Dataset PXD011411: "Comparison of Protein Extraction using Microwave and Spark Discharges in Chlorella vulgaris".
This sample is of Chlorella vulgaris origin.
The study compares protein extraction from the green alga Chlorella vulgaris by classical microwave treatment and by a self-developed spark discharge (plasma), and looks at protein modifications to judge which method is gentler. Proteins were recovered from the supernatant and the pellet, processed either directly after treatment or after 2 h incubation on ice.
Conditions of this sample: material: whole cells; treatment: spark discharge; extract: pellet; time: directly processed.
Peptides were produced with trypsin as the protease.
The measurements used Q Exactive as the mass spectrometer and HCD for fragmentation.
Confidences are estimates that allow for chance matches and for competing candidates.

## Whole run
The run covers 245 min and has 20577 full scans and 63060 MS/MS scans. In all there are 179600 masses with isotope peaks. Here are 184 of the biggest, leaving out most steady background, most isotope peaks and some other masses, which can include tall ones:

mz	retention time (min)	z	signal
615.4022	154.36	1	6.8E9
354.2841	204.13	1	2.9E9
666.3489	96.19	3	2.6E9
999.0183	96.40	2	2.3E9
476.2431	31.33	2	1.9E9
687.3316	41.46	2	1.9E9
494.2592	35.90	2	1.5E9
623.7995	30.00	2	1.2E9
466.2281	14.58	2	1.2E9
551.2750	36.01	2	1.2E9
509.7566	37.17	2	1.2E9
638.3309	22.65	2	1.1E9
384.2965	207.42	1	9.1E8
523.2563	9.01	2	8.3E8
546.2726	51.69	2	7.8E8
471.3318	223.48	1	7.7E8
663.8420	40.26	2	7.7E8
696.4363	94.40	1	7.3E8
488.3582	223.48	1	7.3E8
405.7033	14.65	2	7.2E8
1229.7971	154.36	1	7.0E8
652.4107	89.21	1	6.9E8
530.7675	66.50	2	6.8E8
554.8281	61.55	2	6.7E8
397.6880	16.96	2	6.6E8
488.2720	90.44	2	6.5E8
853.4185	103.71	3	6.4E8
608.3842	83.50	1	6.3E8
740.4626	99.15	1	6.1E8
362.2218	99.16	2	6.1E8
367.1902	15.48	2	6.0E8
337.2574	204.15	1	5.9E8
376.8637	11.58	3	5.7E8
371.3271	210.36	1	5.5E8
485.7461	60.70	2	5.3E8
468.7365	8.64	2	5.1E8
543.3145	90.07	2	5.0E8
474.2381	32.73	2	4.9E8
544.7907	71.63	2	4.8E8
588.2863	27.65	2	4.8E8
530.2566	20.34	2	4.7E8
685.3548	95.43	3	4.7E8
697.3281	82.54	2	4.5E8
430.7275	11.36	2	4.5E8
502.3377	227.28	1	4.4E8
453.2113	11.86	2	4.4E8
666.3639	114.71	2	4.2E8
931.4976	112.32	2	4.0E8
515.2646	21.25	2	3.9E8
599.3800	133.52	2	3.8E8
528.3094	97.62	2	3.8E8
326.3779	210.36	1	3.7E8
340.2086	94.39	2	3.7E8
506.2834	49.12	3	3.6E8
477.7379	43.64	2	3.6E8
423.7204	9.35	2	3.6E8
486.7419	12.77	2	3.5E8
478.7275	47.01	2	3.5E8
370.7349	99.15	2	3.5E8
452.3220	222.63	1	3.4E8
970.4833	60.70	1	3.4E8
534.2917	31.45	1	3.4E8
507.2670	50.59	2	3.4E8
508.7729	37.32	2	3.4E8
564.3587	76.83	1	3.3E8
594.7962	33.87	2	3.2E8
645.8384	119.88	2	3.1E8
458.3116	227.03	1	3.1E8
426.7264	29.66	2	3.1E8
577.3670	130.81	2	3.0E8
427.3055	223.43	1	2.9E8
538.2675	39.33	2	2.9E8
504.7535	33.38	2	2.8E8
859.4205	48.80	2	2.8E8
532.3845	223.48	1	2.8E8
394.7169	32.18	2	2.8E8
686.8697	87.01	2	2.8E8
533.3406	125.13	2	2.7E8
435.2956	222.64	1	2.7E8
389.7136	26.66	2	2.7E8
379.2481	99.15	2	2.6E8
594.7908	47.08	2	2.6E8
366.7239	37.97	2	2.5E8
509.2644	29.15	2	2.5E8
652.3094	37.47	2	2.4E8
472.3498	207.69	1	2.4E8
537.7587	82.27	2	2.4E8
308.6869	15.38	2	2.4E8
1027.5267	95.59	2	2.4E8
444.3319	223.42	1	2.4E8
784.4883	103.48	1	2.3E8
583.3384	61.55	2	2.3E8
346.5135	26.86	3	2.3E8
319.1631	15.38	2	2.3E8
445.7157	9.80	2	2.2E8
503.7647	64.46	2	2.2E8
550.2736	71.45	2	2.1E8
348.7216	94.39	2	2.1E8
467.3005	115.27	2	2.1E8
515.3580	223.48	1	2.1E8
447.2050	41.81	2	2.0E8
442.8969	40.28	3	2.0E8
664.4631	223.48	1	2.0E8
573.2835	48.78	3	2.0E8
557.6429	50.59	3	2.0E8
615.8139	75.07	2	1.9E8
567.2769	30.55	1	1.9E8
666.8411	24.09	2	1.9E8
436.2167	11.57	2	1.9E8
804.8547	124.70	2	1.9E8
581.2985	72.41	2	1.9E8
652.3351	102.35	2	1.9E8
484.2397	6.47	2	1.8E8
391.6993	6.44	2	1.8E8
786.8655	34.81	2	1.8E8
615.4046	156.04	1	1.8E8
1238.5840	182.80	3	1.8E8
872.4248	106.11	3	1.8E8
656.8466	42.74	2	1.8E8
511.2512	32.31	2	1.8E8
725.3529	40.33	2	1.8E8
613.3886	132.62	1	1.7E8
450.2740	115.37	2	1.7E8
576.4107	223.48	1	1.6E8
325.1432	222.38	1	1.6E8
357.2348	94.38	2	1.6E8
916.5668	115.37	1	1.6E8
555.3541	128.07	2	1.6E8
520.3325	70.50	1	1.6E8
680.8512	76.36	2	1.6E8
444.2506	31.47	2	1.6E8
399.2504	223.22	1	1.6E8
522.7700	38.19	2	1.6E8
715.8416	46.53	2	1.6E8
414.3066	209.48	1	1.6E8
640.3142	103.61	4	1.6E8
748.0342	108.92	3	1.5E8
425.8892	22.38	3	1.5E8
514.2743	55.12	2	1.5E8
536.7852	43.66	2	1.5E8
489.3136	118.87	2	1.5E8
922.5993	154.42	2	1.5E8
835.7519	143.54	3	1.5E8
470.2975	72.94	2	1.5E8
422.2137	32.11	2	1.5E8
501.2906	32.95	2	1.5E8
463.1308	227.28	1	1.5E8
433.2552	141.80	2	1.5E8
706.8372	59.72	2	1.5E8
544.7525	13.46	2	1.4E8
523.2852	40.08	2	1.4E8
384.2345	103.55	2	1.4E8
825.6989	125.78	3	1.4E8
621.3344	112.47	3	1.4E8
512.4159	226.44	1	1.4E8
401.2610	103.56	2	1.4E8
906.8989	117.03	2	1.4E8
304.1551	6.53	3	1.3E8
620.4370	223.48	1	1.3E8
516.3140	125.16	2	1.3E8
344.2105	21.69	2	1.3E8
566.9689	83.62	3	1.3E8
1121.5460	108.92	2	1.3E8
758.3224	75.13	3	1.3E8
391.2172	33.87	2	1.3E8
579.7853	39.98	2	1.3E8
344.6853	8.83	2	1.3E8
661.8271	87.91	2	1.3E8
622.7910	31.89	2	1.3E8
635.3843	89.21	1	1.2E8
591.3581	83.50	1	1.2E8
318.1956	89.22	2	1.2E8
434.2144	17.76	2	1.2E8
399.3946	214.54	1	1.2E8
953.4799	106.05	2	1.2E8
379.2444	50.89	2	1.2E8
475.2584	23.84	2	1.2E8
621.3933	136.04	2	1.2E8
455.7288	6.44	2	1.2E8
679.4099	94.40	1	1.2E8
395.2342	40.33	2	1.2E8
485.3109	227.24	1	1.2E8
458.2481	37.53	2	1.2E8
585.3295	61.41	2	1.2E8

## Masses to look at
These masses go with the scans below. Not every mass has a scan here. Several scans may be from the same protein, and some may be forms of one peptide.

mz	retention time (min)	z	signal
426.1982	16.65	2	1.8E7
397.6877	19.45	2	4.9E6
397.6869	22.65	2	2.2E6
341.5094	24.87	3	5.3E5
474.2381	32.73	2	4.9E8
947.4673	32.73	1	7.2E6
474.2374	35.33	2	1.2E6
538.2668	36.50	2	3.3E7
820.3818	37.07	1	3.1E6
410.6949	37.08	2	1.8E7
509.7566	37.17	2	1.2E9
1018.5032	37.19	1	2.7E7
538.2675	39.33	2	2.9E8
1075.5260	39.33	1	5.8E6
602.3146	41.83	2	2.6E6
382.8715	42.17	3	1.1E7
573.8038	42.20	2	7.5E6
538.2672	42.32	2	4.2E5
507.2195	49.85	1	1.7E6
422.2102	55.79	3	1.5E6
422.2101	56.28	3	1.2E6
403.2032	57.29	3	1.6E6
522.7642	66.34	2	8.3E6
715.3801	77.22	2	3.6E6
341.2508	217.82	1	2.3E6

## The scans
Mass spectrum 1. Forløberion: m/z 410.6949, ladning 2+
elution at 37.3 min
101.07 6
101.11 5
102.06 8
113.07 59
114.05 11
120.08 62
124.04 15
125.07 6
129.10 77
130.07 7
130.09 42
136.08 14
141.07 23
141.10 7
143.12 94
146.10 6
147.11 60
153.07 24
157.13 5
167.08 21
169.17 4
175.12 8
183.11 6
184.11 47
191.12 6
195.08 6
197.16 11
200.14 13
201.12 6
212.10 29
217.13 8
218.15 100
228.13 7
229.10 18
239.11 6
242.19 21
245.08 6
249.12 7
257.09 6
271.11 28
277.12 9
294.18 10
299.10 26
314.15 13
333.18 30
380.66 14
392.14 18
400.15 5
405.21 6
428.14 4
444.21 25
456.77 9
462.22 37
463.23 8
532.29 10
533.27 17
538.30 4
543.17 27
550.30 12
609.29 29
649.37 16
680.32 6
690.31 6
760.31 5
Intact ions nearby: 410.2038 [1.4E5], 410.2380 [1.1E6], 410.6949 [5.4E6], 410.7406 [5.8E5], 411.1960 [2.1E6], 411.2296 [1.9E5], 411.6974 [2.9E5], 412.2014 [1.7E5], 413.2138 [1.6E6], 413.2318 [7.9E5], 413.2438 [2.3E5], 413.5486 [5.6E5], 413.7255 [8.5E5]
Labelled peaks: [(101.11, "immonium K"), (102.06, "immonium E"), (113.07, "a1"), (120.08, "immonium F"), (129.10, "y1-H2O"), (130.09, "y1-NH3"), (141.07, "b1"), (147.11, "y1"), (184.11, "a2"), (195.08, "b2-NH3"), (200.14, "y2-H2O"), (201.12, "y2-NH3"), (212.10, "b2"), (218.15, "y2"), (245.08, "internal-ED"), (249.12, "internal-FE-CO"), (277.12, "internal-FE"), (333.18, "y3"), (392.14, "internal-FED"), (444.21, "y4-H2O"), (462.22, "y4"), (609.29, "y5"), (680.32, "y6")]
Rank 1: [Delta:H(2)C(2)]-NAFEDAK [good, 90%]
From: Antifreeze protein (D9Q98_008220, A0A9D4TG85)

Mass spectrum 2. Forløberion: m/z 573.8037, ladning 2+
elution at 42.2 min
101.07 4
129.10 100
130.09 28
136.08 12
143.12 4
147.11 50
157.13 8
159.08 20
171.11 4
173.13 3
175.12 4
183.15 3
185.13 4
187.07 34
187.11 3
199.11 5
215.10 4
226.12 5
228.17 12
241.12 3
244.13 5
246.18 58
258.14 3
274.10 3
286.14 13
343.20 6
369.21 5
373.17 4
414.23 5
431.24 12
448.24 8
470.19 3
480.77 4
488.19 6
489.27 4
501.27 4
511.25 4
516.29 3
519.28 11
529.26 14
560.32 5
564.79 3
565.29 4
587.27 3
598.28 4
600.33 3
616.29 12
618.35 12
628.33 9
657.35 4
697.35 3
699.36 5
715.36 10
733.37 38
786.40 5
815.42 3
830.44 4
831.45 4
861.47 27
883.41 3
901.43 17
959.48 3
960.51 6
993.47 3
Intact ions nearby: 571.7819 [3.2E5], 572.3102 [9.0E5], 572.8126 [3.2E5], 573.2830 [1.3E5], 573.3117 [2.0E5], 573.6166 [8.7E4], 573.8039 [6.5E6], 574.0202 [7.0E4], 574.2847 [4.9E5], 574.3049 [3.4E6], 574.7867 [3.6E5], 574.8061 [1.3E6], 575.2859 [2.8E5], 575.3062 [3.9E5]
Labelled peaks: [(129.10, "y1-H2O"), (130.09, "y1-NH3"), (143.12, "internal-AV-CO"), (147.11, "y1"), (159.08, "a2"), (171.11, "internal-AV"), (187.07, "b2"), (187.11, "internal-DV-CO"), (215.10, "internal-DV"), (228.17, "y2-H2O"), (244.13, "internal-KD"), (246.18, "y2"), (258.14, "a3"), (274.10, "internal-ASD"), (286.14, "b3"), (343.20, "y3-H2O"), (373.17, "internal-DVAS"), (414.23, "b4"), (431.24, "y8++"), (448.24, "y4"), (480.77, "y9++"), (501.27, "y5-H2O"), (511.25, "b5-H2O"), (516.29, "y10++"), (519.28, "y5"), (529.26, "b5"), (564.79, "precursor-H2O++"), (565.29, "precursor-NH3++"), (600.33, "y6-H2O"), (618.35, "y6"), (628.33, "b6"), (699.36, "b7"), (715.36, "y7-H2O"), (733.37, "y7"), (786.40, "b8"), (861.47, "y8"), (883.41, "b9-H2O"), (901.43, "b9")]
Rank 1: DAVKDVASDVK [firm, 99%]
From: Antifreeze protein (D9Q98_008220, A0A9D4TG85)

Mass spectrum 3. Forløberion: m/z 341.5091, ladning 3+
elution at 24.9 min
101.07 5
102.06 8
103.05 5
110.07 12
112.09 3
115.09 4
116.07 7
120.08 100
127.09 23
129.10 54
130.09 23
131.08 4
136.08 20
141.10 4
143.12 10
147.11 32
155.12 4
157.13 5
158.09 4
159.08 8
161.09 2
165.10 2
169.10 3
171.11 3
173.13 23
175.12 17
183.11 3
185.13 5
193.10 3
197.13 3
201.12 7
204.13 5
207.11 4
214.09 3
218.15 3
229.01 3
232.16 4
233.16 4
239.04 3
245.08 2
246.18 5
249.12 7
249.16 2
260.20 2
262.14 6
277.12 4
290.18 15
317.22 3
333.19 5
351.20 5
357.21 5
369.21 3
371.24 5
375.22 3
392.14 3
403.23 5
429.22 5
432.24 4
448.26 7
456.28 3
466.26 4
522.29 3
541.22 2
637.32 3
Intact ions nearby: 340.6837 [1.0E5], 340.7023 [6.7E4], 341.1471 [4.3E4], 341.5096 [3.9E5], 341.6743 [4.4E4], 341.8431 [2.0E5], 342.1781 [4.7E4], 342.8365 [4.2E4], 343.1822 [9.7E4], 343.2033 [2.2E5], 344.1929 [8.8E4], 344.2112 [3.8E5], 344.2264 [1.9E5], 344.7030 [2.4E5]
Labelled peaks: [(102.06, "immonium E"), (120.08, "immonium F"), (129.10, "y1-H2O"), (130.09, "y1-NH3"), (147.11, "y1"), (246.18, "y2"), (249.12, "a2"), (277.12, "b2"), (317.22, "y3"), (392.14, "b3"), (429.22, "y8-H2O++"), (432.24, "y4")]
Rank 1: FEDAKDAVK [firm, 99%]
From: Antifreeze protein (D9Q98_008220, A0A9D4TG85)

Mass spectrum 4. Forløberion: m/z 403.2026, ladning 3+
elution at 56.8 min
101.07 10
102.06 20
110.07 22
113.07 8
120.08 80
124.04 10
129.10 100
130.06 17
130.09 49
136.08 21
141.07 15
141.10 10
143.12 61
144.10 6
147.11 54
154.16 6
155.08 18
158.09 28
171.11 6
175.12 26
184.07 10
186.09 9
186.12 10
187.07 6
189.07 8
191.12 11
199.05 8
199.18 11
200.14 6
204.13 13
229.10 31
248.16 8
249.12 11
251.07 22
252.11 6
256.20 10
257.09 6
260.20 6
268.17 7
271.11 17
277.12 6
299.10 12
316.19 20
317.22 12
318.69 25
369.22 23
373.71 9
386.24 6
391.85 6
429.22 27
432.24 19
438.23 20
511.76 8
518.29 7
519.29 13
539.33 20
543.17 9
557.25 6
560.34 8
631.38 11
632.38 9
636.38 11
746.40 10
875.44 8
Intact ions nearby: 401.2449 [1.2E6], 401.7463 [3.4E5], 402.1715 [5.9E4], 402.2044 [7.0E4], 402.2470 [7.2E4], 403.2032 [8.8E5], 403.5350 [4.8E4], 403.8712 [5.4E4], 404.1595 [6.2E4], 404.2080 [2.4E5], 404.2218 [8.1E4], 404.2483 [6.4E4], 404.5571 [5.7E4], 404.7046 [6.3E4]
Compared with scan 3, this peptide measures about 185.08 Da heavier. Shared peaks include that scan's y1, y3 and y4.
Labelled peaks: [(102.06, "immonium E"), (120.08, "immonium F"), (129.10, "y1-H2O"), (130.09, "y1-NH3"), (147.11, "y1"), (158.09, "a2"), (186.09, "b2"), (316.19, "y6++"), (317.22, "y3"), (373.71, "y7++"), (429.22, "y8-H2O++"), (432.24, "y4"), (438.23, "y8++"), (511.76, "y9++"), (560.34, "y5"), (631.38, "y6"), (746.40, "y7"), (875.44, "y8")]
Rank 1: NAFEDAKDAVK [firm, 99%]
From: Antifreeze protein (D9Q98_008220, A0A9D4TG85)

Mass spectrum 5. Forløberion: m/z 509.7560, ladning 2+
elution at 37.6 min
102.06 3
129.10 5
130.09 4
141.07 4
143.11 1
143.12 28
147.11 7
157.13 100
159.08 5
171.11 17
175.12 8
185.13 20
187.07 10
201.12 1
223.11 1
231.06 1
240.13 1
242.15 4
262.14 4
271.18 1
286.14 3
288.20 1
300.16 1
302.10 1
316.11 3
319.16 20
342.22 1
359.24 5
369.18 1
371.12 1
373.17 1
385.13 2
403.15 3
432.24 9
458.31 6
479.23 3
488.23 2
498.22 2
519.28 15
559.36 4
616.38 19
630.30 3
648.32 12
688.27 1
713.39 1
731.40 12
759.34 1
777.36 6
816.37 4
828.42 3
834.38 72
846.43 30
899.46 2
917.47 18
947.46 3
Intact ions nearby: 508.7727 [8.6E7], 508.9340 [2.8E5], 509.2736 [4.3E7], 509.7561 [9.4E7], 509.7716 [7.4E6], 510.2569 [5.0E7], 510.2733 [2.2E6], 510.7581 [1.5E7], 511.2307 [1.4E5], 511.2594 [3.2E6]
Labelled peaks: [(102.06, "immonium E"), (129.10, "y1-H2O"), (130.09, "y1-NH3"), (143.12, "internal-LG-CO"), (147.11, "y1"), (157.13, "a2"), (159.08, "internal-GE-CO"), (171.11, "internal-LG"), (185.13, "b2"), (187.07, "internal-GE"), (201.12, "internal-SL"), (242.15, "b3"), (262.14, "y2"), (286.14, "internal-LGD"), (300.16, "internal-LGE"), (316.11, "internal-GEE"), (319.16, "y3"), (373.17, "internal-SLGD"), (403.15, "internal-GEES"), (432.24, "y4"), (519.28, "y5"), (630.30, "y6-H2O"), (648.32, "y6"), (759.34, "y7-H2O"), (777.36, "y7"), (816.37, "y8-H2O"), (834.38, "y8"), (947.46, "y9")]
Rank 1: ALGEESLGDK [firm, 99%]
From: Antifreeze protein (D9Q98_008220, A0A9D4TG85)

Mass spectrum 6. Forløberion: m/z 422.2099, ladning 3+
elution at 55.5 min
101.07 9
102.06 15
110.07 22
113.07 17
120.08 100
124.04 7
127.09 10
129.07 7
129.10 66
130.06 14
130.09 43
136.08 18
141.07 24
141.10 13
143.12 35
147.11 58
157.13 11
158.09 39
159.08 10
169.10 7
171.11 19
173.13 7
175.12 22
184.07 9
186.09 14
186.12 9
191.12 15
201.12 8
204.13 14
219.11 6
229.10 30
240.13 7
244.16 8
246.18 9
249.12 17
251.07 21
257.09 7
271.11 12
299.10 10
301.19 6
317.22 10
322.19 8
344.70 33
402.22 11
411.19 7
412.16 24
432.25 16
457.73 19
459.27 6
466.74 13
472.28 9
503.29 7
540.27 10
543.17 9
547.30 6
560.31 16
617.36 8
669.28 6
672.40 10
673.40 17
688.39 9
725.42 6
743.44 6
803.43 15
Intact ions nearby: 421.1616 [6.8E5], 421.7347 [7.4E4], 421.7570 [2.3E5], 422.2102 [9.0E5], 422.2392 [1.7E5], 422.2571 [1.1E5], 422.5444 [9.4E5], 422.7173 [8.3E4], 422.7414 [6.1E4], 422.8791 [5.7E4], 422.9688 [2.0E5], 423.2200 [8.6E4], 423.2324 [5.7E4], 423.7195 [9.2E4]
Compared with scan 4, the neutral mass is about 57.02 Da heavier. Recurring here: scan 4's b2, y1, y3 and y4. Moved by the same mass, divided by the ion's charge: scan 4's y5 to 617.36, y6 to 688.39, y6++ to 344.70, y7 to 803.43, y7++ to 402.22.
Labelled peaks: [(102.06, "immonium E"), (120.08, "immonium F"), (129.10, "y1-H2O"), (130.09, "y1-NH3"), (147.11, "y1"), (158.09, "a2"), (186.09, "b2"), (246.18, "y2"), (317.22, "y3"), (344.70, "y6++"), (402.22, "y7++"), (432.25, "y4"), (457.73, "y8-H2O++"), (466.74, "y8++"), (540.27, "y9++"), (617.36, "y5"), (688.39, "y6"), (803.43, "y7")]
Rank 1: NAFEDAK[Carbamidomethyl]DAVK [good, 85%]
From: Antifreeze protein (D9Q98_008220, A0A9D4TG85)

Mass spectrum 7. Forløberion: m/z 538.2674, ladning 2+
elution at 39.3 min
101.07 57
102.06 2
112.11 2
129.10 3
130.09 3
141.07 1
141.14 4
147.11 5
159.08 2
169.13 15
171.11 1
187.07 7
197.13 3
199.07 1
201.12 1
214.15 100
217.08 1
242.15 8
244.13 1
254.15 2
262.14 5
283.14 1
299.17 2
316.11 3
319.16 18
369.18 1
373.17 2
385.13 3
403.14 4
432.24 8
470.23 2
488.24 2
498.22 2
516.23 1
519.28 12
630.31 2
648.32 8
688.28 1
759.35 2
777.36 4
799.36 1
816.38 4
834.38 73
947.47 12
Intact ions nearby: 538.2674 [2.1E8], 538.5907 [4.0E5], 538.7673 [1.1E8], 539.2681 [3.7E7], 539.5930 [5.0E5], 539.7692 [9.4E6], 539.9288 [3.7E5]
Compared with scan 5, this peptide measures about 57.02 Da heavier. Recurring here: that scan's y2, y3, y4, y5, y6, y7, y8 and y9. Shifted by that mass: that scan's b2 to 242.15, b3 to 299.17.
Labelled peaks: [(101.07, "a1"), (102.06, "immonium E"), (129.10, "y1-H2O"), (130.09, "y1-NH3"), (147.11, "y1"), (159.08, "internal-GE-CO"), (171.11, "internal-LG"), (187.07, "internal-GE"), (199.07, "internal-ES-H2O"), (201.12, "internal-SL"), (214.15, "a2"), (217.08, "internal-ES"), (242.15, "b2"), (244.13, "y2-H2O"), (262.14, "y2"), (299.17, "b3"), (316.11, "internal-GEE"), (319.16, "y3"), (373.17, "internal-SLGD"), (403.14, "internal-GEES"), (432.24, "y4"), (519.28, "y5"), (630.31, "y6-H2O"), (648.32, "y6"), (759.35, "y7-H2O"), (777.36, "y7"), (816.38, "y8-H2O"), (834.38, "y8"), (947.47, "y9")]
Rank 1: [Carbamidomethyl]-ALGEESLGDK [good, 85%]
From: Antifreeze protein (D9Q98_008220, A0A9D4TG85)

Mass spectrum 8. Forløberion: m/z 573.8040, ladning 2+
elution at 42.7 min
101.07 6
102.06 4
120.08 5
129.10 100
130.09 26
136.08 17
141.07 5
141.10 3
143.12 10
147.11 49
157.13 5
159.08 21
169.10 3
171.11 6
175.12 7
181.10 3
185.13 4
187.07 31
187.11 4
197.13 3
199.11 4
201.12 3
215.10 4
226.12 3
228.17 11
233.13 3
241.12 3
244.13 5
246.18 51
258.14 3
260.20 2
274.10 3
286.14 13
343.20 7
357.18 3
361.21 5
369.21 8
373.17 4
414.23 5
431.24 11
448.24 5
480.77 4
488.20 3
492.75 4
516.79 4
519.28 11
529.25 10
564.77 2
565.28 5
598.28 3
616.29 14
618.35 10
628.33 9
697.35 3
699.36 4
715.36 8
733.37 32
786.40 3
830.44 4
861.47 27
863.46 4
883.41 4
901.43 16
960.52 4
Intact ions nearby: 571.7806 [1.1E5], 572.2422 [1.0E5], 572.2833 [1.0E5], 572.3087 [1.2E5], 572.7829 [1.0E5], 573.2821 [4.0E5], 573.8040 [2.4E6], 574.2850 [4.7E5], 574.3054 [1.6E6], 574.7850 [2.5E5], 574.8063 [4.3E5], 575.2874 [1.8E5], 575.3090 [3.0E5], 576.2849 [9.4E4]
Same precursor as scan 2. Shared peaks include that scan's y2, y4, y5, y6, y7, y8, y8++ and y9++.
Labelled peaks: [(129.10, "y1-H2O"), (130.09, "y1-NH3"), (143.12, "internal-AV-CO"), (147.11, "y1"), (159.08, "a2"), (171.11, "internal-AV"), (187.07, "b2"), (187.11, "internal-DV-CO"), (215.10, "internal-DV"), (228.17, "y2-H2O"), (244.13, "internal-KD"), (246.18, "y2"), (258.14, "a3"), (274.10, "internal-ASD"), (286.14, "b3"), (343.20, "y3-H2O"), (361.21, "y3"), (373.17, "internal-DVAS"), (414.23, "b4"), (431.24, "y8++"), (448.24, "y4"), (480.77, "y9++"), (519.28, "y5"), (529.25, "b5"), (565.28, "precursor-NH3++"), (618.35, "y6"), (628.33, "b6"), (699.36, "b7"), (715.36, "y7-H2O"), (733.37, "y7"), (786.40, "b8"), (861.47, "y8"), (883.41, "b9-H2O"), (901.43, "b9")]
Rank 1: DAVKDVASDVK [firm, 99%]
From: Antifreeze protein (D9Q98_008220, A0A9D4TG85)

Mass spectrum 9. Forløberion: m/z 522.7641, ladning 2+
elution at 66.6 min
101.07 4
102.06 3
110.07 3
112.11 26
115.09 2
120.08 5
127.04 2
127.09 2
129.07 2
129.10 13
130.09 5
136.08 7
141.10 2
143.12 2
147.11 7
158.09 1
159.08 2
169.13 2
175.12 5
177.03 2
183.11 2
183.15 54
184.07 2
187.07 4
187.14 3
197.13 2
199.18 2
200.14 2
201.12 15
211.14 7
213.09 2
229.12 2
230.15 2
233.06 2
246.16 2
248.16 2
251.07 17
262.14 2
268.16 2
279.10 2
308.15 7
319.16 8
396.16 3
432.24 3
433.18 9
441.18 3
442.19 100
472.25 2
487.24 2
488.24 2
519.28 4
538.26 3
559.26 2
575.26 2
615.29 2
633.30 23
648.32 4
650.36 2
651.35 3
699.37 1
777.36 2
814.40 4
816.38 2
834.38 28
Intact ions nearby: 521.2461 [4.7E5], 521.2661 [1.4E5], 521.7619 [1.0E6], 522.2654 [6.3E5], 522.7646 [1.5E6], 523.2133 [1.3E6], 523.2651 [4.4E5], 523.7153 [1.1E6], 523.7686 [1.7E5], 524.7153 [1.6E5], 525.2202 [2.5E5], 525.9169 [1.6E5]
Relative to scan 5, this peptide measures about 26.02 Da heavier. The peaks in common include scan 5's y1, y2, y3, y4, y5, y6, y7 and y8. Shifted by that mass: scan 5's b2 to 211.14, b3 to 268.16.
Labelled peaks: [(102.06, "immonium E"), (129.10, "y1-H2O"), (130.09, "y1-NH3"), (147.11, "y1"), (183.15, "a2"), (211.14, "b2"), (262.14, "y2"), (268.16, "b3"), (319.16, "y3"), (432.24, "y4"), (519.28, "y5"), (648.32, "y6"), (777.36, "y7"), (816.38, "y8-H2O"), (834.38, "y8")]
Rank 1: [Delta:H(2)C(2)]-ALGEESLGDK [fair, 80%]
From: Antifreeze protein (D9Q98_008220, A0A9D4TG85), if the peptide is right

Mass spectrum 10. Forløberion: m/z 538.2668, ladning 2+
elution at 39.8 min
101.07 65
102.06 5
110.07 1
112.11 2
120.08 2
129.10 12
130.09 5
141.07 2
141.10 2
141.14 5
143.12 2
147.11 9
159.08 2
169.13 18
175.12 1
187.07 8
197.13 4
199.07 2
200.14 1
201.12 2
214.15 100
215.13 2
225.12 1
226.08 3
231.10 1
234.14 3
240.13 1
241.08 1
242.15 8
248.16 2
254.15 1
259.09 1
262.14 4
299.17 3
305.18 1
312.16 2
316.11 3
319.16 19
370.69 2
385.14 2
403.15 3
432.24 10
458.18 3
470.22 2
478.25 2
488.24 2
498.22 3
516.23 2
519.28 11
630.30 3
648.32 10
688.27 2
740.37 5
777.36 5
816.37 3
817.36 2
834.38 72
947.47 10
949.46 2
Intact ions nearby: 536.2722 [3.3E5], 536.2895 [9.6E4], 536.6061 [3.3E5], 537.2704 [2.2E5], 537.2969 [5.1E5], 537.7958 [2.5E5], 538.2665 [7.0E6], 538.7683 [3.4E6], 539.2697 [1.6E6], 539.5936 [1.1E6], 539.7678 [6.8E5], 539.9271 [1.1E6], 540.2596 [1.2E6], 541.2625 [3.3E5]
Same precursor as scan 7. The peaks in common include scan 7's y2, y3, y4, y5, y6, y7, y8 and y9.
Labelled peaks: [(101.07, "a1"), (102.06, "immonium E"), (129.10, "y1-H2O"), (130.09, "y1-NH3"), (147.11, "y1"), (159.08, "internal-GE-CO"), (187.07, "internal-GE"), (201.12, "internal-SL"), (214.15, "a2"), (231.10, "internal-EE-CO"), (241.08, "internal-EE-H2O"), (242.15, "b2"), (259.09, "internal-EE"), (262.14, "y2"), (299.17, "b3"), (316.11, "internal-GEE"), (319.16, "y3"), (403.15, "internal-GEES"), (432.24, "y4"), (519.28, "y5"), (630.30, "y6-H2O"), (648.32, "y6"), (777.36, "y7"), (816.37, "y8-H2O"), (817.36, "y8-NH3"), (834.38, "y8"), (947.47, "y9")]
Rank 1: [Carbamidomethyl]-ALGEESLGDK [fair, 80%]
From: Antifreeze protein (D9Q98_008220, A0A9D4TG85), if the peptide is right

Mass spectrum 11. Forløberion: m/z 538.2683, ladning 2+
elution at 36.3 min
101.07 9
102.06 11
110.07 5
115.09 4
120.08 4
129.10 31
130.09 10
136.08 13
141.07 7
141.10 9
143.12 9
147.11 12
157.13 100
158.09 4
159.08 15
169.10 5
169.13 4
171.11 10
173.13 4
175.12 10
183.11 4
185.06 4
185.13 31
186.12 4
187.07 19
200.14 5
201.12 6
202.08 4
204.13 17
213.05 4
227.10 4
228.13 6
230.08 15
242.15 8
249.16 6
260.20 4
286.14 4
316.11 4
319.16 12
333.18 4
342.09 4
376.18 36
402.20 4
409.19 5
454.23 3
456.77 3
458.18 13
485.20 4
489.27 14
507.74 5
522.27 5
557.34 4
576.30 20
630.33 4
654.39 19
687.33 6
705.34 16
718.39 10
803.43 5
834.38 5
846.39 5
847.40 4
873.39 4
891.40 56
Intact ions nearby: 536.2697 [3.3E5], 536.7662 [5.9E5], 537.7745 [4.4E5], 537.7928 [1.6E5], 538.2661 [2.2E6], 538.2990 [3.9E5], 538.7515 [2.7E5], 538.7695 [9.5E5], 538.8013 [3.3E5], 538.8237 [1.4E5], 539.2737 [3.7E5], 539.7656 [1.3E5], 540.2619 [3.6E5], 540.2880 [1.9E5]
Against scan 5, this peptide measures about 57.02 Da heavier. Shared peaks include that scan's b2, b3 and y1. Shifted by that mass: scan 5's y2 to 319.16, y3 to 376.18, y4 to 489.27, y5 to 576.30, y6 to 705.34.
Labelled peaks: [(102.06, "immonium E"), (129.10, "y1-H2O"), (130.09, "y1-NH3"), (143.12, "internal-LG-CO"), (147.11, "y1"), (157.13, "a2"), (159.08, "internal-GE-CO"), (171.11, "internal-LG"), (173.13, "internal-SL-CO"), (183.11, "internal-SL-H2O"), (185.13, "b2"), (187.07, "internal-GE"), (201.12, "internal-SL"), (202.08, "internal-GD[Carbamidomethyl]-CO"), (230.08, "internal-GD[Carbamidomethyl]"), (242.15, "b3"), (316.11, "internal-GEE"), (319.16, "y2"), (376.18, "y3"), (409.19, "y7-NH3++"), (489.27, "y4"), (576.30, "y5"), (687.33, "y6-H2O"), (705.34, "y6"), (834.38, "y7"), (873.39, "y8-H2O"), (891.40, "y8")]
Rank 1: ALGEESLGD[Carbamidomethyl]K [fair, 75%]
From: Antifreeze protein (D9Q98_008220, A0A9D4TG85), if the peptide is right

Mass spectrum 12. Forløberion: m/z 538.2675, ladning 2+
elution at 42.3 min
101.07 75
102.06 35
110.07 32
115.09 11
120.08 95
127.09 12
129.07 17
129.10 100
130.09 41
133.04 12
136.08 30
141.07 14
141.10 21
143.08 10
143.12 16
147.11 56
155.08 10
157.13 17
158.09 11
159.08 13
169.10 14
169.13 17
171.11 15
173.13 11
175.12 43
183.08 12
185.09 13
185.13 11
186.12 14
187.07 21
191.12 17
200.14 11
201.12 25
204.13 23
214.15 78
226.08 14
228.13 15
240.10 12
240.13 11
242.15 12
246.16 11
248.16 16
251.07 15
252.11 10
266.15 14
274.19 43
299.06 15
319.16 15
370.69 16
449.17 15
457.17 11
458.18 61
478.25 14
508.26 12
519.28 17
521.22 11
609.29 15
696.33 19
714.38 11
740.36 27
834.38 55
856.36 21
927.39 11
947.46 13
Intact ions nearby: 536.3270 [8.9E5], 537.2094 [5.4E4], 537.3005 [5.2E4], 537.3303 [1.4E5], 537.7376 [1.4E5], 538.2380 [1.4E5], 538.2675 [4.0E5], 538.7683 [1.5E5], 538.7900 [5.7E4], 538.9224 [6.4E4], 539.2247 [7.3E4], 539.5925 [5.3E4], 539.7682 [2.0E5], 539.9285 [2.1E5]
Same precursor as scan 7, but 3 min later. The peaks in common include that scan's b2, y1, y3, y5, y8 and y9.
Labelled peaks: [(101.07, "a1"), (102.06, "immonium E"), (129.07, "b1"), (129.10, "y1-H2O"), (130.09, "y1-NH3"), (147.11, "y1"), (214.15, "a2"), (242.15, "b2"), (319.16, "y3"), (519.28, "y5"), (834.38, "y8"), (947.46, "y9")]
Rank 1: [Carbamidomethyl]-ALGEESLGDK [tentative, 60%]
From: Antifreeze protein (D9Q98_008220, A0A9D4TG85), if the peptide is right

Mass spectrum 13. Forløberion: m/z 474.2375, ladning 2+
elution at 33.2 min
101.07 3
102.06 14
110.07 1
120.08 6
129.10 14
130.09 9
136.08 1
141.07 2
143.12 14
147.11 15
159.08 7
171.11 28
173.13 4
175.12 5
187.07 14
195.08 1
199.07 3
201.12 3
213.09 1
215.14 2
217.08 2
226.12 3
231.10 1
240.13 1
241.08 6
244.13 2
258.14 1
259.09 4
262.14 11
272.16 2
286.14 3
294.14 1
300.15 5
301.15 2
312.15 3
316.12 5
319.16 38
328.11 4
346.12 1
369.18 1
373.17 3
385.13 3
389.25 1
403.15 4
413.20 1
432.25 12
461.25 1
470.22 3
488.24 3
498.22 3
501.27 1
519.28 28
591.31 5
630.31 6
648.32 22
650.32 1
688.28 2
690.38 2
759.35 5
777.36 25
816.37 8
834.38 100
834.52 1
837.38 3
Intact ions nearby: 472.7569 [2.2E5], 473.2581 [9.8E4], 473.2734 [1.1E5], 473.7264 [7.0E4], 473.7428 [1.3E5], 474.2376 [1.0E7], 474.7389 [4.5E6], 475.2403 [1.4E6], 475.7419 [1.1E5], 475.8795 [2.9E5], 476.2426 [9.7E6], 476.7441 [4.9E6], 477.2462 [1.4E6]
Compared with scan 5, the neutral mass is about 71.04 Da lighter. Recurring here: scan 5's y1, y2, y3, y4, y5, y6, y7 and y8. Moved by the same mass: that scan's b3 to 171.11 (b2 here).
Labelled peaks: [(102.06, "immonium E"), (129.10, "y1-H2O"), (130.09, "y1-NH3"), (143.12, "a2"), (147.11, "y1"), (159.08, "internal-GE-CO"), (171.11, "b2"), (173.13, "internal-SL-CO"), (187.07, "internal-GE"), (199.07, "internal-ES-H2O"), (201.12, "internal-SL"), (217.08, "internal-ES"), (231.10, "internal-EE-CO"), (240.13, "internal-SLG-H2O"), (241.08, "internal-EE-H2O"), (244.13, "y2-H2O"), (258.14, "internal-SLG"), (259.09, "internal-EE"), (262.14, "y2"), (272.16, "a3"), (286.14, "internal-LGD"), (300.15, "b3"), (301.15, "y3-H2O"), (316.12, "internal-GEE"), (319.16, "y3"), (328.11, "internal-EES-H2O"), (346.12, "internal-EES"), (373.17, "internal-SLGD"), (403.15, "internal-GEES"), (432.25, "y4"), (498.22, "b5-H2O"), (501.27, "y5-H2O"), (519.28, "y5"), (630.31, "y6-H2O"), (648.32, "y6"), (759.35, "y7-H2O"), (777.36, "y7"), (816.37, "y8-H2O"), (834.38, "y8")]
Rank 1: LGEESLGDK [firm, 99%]
From: Antifreeze protein (D9Q98_008220, A0A9D4TG85)

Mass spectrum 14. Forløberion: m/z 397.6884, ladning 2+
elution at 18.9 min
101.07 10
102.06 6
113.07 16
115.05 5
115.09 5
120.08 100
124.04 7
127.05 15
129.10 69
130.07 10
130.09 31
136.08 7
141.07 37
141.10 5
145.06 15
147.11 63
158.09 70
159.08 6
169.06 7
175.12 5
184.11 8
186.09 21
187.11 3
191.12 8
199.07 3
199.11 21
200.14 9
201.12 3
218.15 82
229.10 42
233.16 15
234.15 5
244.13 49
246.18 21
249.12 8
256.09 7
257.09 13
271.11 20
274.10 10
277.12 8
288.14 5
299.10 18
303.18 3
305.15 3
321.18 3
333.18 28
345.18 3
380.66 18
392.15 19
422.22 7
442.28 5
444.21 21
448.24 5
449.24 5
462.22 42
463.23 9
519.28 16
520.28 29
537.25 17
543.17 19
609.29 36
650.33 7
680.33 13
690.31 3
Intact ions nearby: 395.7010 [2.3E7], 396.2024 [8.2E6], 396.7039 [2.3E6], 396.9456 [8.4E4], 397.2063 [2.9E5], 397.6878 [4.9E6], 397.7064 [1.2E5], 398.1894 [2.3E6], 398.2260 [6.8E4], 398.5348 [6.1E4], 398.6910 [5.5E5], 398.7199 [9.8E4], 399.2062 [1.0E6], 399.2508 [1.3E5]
Relative to scan 1, the neutral mass is about 26.01 Da lighter. Recurring here: that scan's y1, y2, y3, y4, y5 and y6. Shifted by that mass: scan 1's b2 to 186.09.
Labelled peaks: [(102.06, "immonium E"), (120.08, "immonium F"), (129.10, "y1-H2O"), (130.09, "y1-NH3"), (147.11, "y1"), (158.09, "a2"), (169.06, "b2-NH3"), (186.09, "b2"), (200.14, "y2-H2O"), (201.12, "y2-NH3"), (218.15, "y2"), (249.12, "internal-FE-CO"), (277.12, "internal-FE"), (305.15, "y5++"), (333.18, "y3"), (392.15, "internal-FED"), (444.21, "y4-H2O"), (462.22, "y4"), (609.29, "y5"), (680.33, "y6")]
Rank 1: NAFEDAK [firm, 99%]
From: Antifreeze protein (D9Q98_008220, A0A9D4TG85)

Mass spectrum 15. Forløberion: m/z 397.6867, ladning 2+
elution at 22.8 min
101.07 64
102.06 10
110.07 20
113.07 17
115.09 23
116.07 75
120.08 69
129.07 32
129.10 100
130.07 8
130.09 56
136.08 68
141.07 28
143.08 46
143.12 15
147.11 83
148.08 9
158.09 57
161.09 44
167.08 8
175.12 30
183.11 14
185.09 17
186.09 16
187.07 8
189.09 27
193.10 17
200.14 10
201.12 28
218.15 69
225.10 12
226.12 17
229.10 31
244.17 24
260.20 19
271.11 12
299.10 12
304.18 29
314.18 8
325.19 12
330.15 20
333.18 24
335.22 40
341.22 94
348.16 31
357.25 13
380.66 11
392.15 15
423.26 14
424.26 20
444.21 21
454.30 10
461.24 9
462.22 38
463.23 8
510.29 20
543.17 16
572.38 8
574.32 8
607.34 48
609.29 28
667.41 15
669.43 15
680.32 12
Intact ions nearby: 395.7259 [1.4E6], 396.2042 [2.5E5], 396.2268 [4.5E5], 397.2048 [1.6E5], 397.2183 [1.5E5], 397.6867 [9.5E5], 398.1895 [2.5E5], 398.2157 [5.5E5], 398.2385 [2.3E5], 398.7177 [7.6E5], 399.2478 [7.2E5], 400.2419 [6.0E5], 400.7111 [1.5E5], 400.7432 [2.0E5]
Same precursor as scan 14, but 4 min later. Recurring here: scan 14's b2, y1, y2, y3, y4, y5 and y6.
Labelled peaks: [(102.06, "immonium E"), (120.08, "immonium F"), (129.10, "y1-H2O"), (130.09, "y1-NH3"), (147.11, "y1"), (158.09, "a2"), (186.09, "b2"), (200.14, "y2-H2O"), (201.12, "y2-NH3"), (218.15, "y2"), (330.15, "internal-AFE-H2O"), (333.18, "y3"), (348.16, "internal-AFE"), (392.15, "internal-FED"), (444.21, "y4-H2O"), (462.22, "y4"), (609.29, "y5"), (680.32, "y6")]
Rank 1: NAFEDAK [firm, 99%]
From: Antifreeze protein (D9Q98_008220, A0A9D4TG85)

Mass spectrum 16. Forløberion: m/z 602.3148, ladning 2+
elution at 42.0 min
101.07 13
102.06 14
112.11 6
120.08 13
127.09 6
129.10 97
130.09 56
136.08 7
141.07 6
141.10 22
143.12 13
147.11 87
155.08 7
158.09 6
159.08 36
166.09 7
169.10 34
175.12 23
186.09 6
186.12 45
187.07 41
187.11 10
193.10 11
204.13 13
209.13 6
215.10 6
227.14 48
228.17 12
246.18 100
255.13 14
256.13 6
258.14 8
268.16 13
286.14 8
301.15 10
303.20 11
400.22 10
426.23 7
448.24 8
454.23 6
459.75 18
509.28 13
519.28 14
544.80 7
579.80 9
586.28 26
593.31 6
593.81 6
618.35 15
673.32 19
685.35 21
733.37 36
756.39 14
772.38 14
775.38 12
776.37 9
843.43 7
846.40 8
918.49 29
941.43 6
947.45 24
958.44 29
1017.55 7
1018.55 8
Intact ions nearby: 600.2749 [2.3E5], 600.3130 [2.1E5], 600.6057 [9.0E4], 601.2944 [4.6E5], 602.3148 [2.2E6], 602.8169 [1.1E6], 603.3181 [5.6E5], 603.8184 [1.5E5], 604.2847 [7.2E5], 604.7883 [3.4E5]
Relative to scan 8, this peptide measures about 57.02 Da heavier. Shared peaks include that scan's b2, b3, y1, y2, y4, y5, y6 and y7. Shifted by that mass: that scan's b5 to 586.28, b6 to 685.35, b7 to 756.39, b8 to 843.43, b9 to 958.44.
Labelled peaks: [(129.10, "y1-H2O"), (130.09, "y1-NH3"), (147.11, "y1"), (159.08, "a2"), (187.07, "b2"), (187.11, "internal-DV-CO"), (215.10, "internal-DV"), (228.17, "y2-H2O"), (246.18, "y2"), (258.14, "a3"), (286.14, "b3"), (301.15, "internal-K[Carbamidomethyl]D"), (400.22, "internal-VK[Carbamidomethyl]D"), (448.24, "y4"), (454.23, "b4-NH3"), (459.75, "y8++"), (509.28, "y9++"), (519.28, "y5"), (544.80, "y10++"), (586.28, "b5"), (593.31, "precursor-H2O++"), (593.81, "precursor-NH3++"), (618.35, "y6"), (685.35, "b6"), (733.37, "y7"), (756.39, "b7"), (843.43, "b8"), (918.49, "y8"), (958.44, "b9"), (1017.55, "y9"), (1018.55, "y9 13C")]
Rank 1: DAVK[Carbamidomethyl]DVASDVK [fair, 75%]
From: Antifreeze protein (D9Q98_008220, A0A9D4TG85), if the peptide is right

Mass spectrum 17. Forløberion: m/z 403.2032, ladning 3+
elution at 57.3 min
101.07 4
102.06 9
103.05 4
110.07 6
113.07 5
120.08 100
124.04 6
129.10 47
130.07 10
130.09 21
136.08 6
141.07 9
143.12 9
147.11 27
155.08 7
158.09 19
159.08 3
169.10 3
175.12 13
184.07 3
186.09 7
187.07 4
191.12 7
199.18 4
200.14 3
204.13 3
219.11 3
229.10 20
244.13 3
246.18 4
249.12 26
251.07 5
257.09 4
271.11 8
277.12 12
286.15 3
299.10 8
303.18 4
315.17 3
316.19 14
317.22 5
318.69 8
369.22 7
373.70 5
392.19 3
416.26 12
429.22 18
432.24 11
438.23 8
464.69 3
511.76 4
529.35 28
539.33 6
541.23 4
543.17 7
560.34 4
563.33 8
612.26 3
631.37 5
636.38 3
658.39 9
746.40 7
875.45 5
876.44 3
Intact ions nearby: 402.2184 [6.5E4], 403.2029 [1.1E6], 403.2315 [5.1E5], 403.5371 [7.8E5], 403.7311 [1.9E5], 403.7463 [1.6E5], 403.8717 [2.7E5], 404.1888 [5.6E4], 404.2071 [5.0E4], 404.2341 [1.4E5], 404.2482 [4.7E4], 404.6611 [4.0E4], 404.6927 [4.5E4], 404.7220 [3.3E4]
Same precursor as scan 4. Recurring here: that scan's y5, y6, y6++, y7, y7++, y8, y8++ and y9++.
Labelled peaks: [(102.06, "immonium E"), (120.08, "immonium F"), (129.10, "y1-H2O"), (130.09, "y1-NH3"), (147.11, "y1"), (158.09, "a2"), (159.08, "internal-DA-CO"), (186.09, "b2"), (187.07, "internal-DA"), (191.12, "internal-AF-CO"), (200.14, "internal-AK"), (219.11, "internal-AF"), (244.13, "internal-KD"), (246.18, "y2"), (249.12, "internal-FE-CO"), (277.12, "internal-FE"), (315.17, "internal-DAK"), (316.19, "y6++"), (317.22, "y3"), (373.70, "y7++"), (429.22, "y8-H2O++"), (432.24, "y4"), (438.23, "y8++"), (511.76, "y9++"), (560.34, "y5"), (631.37, "y6"), (746.40, "y7"), (875.45, "y8")]
Rank 1: NAFEDAKDAVK [firm, 99%]
From: Antifreeze protein (D9Q98_008220, A0A9D4TG85)

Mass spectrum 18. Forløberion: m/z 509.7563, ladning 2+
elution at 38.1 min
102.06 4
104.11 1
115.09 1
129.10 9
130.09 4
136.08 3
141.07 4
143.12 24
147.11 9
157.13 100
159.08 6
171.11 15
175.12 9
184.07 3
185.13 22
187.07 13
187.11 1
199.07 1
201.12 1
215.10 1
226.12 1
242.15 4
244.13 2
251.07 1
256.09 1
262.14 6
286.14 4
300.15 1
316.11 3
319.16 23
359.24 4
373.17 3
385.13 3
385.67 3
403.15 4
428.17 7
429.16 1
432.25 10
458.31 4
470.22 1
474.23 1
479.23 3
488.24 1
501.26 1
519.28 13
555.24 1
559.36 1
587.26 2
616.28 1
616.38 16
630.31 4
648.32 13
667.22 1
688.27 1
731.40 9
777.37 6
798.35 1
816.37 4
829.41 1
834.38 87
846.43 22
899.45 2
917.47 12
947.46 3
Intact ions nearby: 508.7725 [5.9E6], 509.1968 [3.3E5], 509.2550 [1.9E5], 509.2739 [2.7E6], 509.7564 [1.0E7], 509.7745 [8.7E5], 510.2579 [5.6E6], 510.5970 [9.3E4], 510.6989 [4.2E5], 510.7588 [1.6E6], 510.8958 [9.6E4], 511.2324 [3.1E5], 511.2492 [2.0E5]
Same precursor as scan 5. The peaks in common include scan 5's y1, y2, y3, y4, y5, y6, y7 and y8.
Labelled peaks: [(102.06, "immonium E"), (129.10, "y1-H2O"), (130.09, "y1-NH3"), (147.11, "y1"), (157.13, "a2"), (159.08, "internal-GE-CO"), (185.13, "b2"), (187.07, "internal-GE"), (201.12, "internal-SL"), (242.15, "b3"), (244.13, "y2-H2O"), (262.14, "y2"), (300.15, "internal-LGE"), (316.11, "internal-GEE"), (319.16, "y3"), (373.17, "internal-SLGD"), (403.15, "internal-GEES"), (432.25, "y4"), (474.23, "y9++"), (501.26, "y5-H2O"), (519.28, "y5"), (630.31, "y6-H2O"), (648.32, "y6"), (777.37, "y7"), (816.37, "y8-H2O"), (834.38, "y8")]
Rank 1: ALGEESLGDK [firm, 99%]
From: Antifreeze protein (D9Q98_008220, A0A9D4TG85)
Probable co-eluting peptide: VADDGTVAIR, charge 2, m/z 508.77; its peaks: b2 171.11, y1 175.12, b3 286.14, y3 359.24, y4 458.31, y5 559.36, y6 616.38, y7 731.40, y8 846.43, y9 917.47

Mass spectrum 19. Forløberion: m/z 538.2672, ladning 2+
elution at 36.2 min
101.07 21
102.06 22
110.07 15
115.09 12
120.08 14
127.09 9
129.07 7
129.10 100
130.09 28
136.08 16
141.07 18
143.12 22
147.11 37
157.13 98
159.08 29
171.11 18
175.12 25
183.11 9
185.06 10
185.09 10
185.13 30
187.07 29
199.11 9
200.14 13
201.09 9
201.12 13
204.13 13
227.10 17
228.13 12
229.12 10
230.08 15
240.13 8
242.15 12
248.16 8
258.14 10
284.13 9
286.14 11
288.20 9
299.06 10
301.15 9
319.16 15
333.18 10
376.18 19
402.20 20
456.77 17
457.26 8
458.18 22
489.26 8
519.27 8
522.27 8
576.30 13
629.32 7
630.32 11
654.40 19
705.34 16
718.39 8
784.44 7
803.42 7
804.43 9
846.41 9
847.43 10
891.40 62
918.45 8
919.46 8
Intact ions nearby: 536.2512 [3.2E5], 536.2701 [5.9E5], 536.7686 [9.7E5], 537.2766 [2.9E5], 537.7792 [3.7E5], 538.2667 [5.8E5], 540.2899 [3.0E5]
Relative to scan 18, this peptide measures about 57.02 Da heavier. The peaks in common include that scan's b2, b3 and y1. Moved by the same mass: scan 18's y2 to 319.16, y3 to 376.18, y4 to 489.26, y5 to 576.30, y6 to 705.34.
Labelled peaks: [(102.06, "immonium E"), (129.10, "y1-H2O"), (130.09, "y1-NH3"), (147.11, "y1"), (157.13, "a2"), (185.13, "b2"), (240.13, "internal-SLG-H2O"), (242.15, "b3"), (258.14, "internal-SLG"), (301.15, "y2-H2O"), (319.16, "y2"), (376.18, "y3"), (489.26, "y4"), (576.30, "y5"), (705.34, "y6"), (891.40, "y8")]
Rank 1: ALGEESLGD[Carbamidomethyl]K [fair, 75%]
From: Antifreeze protein (D9Q98_008220, A0A9D4TG85), if the peptide is right

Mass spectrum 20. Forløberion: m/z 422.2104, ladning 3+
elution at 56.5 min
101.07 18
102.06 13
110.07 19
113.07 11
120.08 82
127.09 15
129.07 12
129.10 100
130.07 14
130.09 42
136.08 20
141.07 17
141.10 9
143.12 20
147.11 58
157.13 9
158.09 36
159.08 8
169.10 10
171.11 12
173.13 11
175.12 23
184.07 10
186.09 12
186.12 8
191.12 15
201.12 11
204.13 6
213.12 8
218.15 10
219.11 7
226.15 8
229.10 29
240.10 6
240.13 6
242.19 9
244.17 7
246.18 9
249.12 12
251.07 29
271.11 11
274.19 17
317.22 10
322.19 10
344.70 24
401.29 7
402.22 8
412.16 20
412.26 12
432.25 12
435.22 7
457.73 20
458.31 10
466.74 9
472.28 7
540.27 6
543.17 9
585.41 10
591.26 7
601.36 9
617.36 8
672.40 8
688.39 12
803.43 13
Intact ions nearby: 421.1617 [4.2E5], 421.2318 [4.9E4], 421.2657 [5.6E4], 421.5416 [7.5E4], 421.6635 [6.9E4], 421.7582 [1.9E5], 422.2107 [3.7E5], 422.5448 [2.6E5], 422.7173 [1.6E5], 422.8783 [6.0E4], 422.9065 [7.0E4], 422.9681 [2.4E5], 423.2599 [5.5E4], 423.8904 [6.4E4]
Same precursor as scan 6. Recurring here: that scan's y4, y5, y6, y6++, y7, y7++, y8++ and y9++.
Labelled peaks: [(102.06, "immonium E"), (120.08, "immonium F"), (129.10, "y1-H2O"), (130.09, "y1-NH3"), (147.11, "y1"), (158.09, "a2"), (186.09, "b2"), (246.18, "y2"), (317.22, "y3"), (344.70, "y6++"), (402.22, "y7++"), (432.25, "y4"), (457.73, "y8-H2O++"), (466.74, "y8++"), (540.27, "y9++"), (617.36, "y5"), (688.39, "y6"), (803.43, "y7")]
Rank 1: NAFEDAK[Carbamidomethyl]DAVK [fair, 75%] or NAFEDAKD[Carbamidomethyl]AVK [speculative, 10%]
Too few site-determining ions to place the modification firmly.
From: Antifreeze protein (D9Q98_008220, A0A9D4TG85)

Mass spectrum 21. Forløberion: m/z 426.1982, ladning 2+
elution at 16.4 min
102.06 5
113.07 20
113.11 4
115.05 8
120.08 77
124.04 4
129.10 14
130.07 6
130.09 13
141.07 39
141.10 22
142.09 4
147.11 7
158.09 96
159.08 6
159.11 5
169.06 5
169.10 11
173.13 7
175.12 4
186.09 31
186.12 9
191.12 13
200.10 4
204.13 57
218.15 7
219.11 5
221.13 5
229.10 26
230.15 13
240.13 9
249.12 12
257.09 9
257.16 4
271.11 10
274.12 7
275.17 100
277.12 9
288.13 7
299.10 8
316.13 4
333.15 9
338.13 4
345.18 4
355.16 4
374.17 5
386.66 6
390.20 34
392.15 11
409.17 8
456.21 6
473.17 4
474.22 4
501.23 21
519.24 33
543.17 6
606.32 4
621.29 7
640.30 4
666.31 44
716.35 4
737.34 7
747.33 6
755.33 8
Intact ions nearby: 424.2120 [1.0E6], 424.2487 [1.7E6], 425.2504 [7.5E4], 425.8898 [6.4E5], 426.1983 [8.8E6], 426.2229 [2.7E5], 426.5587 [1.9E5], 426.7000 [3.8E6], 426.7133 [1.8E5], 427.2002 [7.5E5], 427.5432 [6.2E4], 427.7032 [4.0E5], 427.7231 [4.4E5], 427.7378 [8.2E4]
Labelled peaks: [(102.06, "immonium E"), (120.08, "immonium F"), (129.10, "y1-H2O"), (130.09, "y1-NH3"), (147.11, "y1"), (158.09, "a2"), (169.06, "b2-NH3"), (186.09, "b2"), (191.12, "internal-AF-CO"), (218.15, "y2"), (219.11, "internal-AF"), (249.12, "internal-FE-CO"), (277.12, "internal-FE"), (316.13, "b3-NH3"), (333.15, "b3"), (390.20, "y3"), (501.23, "y4-H2O"), (519.24, "y4"), (666.31, "y5"), (737.34, "y6")]
Rank 1: NAFED[Carbamidomethyl]AK [speculative, 25%] or NAFEDAK[Carbamidomethyl] [speculative, 10%]
Too few site-determining ions to place the modification firmly.
From: Antifreeze protein (D9Q98_008220, A0A9D4TG85), if the peptide is right

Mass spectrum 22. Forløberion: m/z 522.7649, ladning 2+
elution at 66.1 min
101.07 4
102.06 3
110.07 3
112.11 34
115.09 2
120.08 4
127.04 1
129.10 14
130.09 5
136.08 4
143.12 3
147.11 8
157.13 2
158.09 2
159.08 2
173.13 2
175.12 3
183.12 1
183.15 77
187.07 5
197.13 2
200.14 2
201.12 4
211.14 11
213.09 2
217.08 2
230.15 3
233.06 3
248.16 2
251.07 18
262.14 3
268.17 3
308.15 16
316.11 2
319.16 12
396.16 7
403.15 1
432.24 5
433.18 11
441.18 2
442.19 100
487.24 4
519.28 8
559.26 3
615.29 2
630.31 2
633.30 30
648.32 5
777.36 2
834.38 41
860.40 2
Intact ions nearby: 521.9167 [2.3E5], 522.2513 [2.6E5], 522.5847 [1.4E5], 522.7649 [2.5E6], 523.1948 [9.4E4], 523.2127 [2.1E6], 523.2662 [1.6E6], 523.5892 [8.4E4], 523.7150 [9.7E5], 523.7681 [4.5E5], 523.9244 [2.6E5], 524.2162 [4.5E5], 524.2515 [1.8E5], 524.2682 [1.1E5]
Relative to scan 18, the neutral mass is about 26.02 Da heavier. Shared peaks include scan 18's y1, y2, y3, y4, y5, y6, y7 and y8. Moved by the same mass: that scan's b2 to 211.14, b3 to 268.17.
Labelled peaks: [(102.06, "immonium E"), (129.10, "y1-H2O"), (130.09, "y1-NH3"), (147.11, "y1"), (183.15, "a2"), (211.14, "b2"), (262.14, "y2"), (268.17, "b3"), (316.11, "internal-GEE"), (319.16, "y3"), (403.15, "internal-GEES"), (432.24, "y4"), (519.28, "y5"), (630.31, "y6-H2O"), (648.32, "y6"), (777.36, "y7"), (834.38, "y8")]
Rank 1: [Delta:H(2)C(2)]-ALGEESLGDK [fair, 80%]
From: Antifreeze protein (D9Q98_008220, A0A9D4TG85), if the peptide is right

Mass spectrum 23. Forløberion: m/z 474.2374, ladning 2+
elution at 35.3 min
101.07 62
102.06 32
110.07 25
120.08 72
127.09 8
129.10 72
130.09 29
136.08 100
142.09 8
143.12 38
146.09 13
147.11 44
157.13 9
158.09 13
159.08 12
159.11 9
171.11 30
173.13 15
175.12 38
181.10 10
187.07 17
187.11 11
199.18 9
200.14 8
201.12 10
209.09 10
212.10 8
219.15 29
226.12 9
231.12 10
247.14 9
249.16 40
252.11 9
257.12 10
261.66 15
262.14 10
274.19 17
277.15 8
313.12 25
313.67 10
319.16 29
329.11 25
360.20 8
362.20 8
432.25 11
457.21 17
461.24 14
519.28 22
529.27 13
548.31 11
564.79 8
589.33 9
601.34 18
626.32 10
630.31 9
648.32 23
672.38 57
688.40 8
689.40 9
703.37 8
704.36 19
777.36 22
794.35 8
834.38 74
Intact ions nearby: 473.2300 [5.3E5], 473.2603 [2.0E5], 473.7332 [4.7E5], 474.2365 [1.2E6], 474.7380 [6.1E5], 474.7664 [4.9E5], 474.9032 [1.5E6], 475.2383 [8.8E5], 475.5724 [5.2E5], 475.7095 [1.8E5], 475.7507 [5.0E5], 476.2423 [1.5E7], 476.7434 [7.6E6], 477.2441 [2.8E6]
Same precursor as scan 13, but 2 min later. The peaks in common include scan 13's y1, y2, y3, y4, y5, y6, y7 and y8.
Labelled peaks: [(102.06, "immonium E"), (129.10, "y1-H2O"), (130.09, "y1-NH3"), (143.12, "a2"), (147.11, "y1"), (171.11, "b2"), (262.14, "y2"), (319.16, "y3"), (432.25, "y4"), (519.28, "y5"), (630.31, "y6-H2O"), (648.32, "y6"), (777.36, "y7"), (834.38, "y8")]
Rank 1: LGEESLGDK [firm, 99%]
From: Antifreeze protein (D9Q98_008220, A0A9D4TG85)

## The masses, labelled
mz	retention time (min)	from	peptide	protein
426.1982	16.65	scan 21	NAFED[Carbamidomethyl]AK (only a guess)	Antifreeze protein (A0A9D4TG85), if the peptide is right
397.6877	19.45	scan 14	NAFEDAK	Antifreeze protein (A0A9D4TG85)
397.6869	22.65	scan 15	NAFEDAK	Antifreeze protein (A0A9D4TG85)
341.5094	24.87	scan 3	FEDAKDAVK	Antifreeze protein (A0A9D4TG85)
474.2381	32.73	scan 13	LGEESLGDK	Antifreeze protein (A0A9D4TG85)
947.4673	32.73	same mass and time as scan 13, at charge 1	LGEESLGDK	Antifreeze protein (A0A9D4TG85)
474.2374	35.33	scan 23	LGEESLGDK	Antifreeze protein (A0A9D4TG85)
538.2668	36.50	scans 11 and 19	ALGEESLGD[Carbamidomethyl]K (uncertain)	Antifreeze protein (A0A9D4TG85), if the peptide is right
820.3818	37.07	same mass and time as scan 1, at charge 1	[Delta:H(2)C(2)]-NAFEDAK	Antifreeze protein (A0A9D4TG85)
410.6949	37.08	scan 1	[Delta:H(2)C(2)]-NAFEDAK	Antifreeze protein (A0A9D4TG85)
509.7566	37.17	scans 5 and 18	ALGEESLGDK	Antifreeze protein (A0A9D4TG85)
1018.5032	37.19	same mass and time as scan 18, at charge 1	ALGEESLGDK	Antifreeze protein (A0A9D4TG85)
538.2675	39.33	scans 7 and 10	[Carbamidomethyl]-ALGEESLGDK	Antifreeze protein (A0A9D4TG85)
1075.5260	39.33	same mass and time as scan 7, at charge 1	[Carbamidomethyl]-ALGEESLGDK	Antifreeze protein (A0A9D4TG85)
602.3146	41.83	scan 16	DAVK[Carbamidomethyl]DVASDVK (uncertain)	Antifreeze protein (A0A9D4TG85), if the peptide is right
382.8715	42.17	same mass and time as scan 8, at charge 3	DAVKDVASDVK	Antifreeze protein (A0A9D4TG85)
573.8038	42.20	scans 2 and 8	DAVKDVASDVK	Antifreeze protein (A0A9D4TG85)
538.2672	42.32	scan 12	[Carbamidomethyl]-ALGEESLGDK (uncertain)	Antifreeze protein (A0A9D4TG85), if the peptide is right
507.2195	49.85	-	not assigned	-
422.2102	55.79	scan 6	NAFEDAK[Carbamidomethyl]DAVK	Antifreeze protein (A0A9D4TG85)
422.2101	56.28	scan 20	NAFEDAK[Carbamidomethyl]DAVK (site uncertain)	Antifreeze protein (A0A9D4TG85)
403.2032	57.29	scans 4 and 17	NAFEDAKDAVK	Antifreeze protein (A0A9D4TG85)
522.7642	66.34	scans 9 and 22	[Delta:H(2)C(2)]-ALGEESLGDK (uncertain)	Antifreeze protein (A0A9D4TG85), if the peptide is right
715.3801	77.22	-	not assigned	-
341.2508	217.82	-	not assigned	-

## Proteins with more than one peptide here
- Scans 1, 2, 3, 4, 5, 6, 7, 8, 13, 14, 15, 17, 18, 20 and 23: 6 peptides of Antifreeze protein (D9Q98_008220, A0A9D4TG85). These scans cover residues 37-46 and 49-66 of its 179 residues. Scans 9, 10, 11, 12, 16, 19, 21 and 22 may belong here too.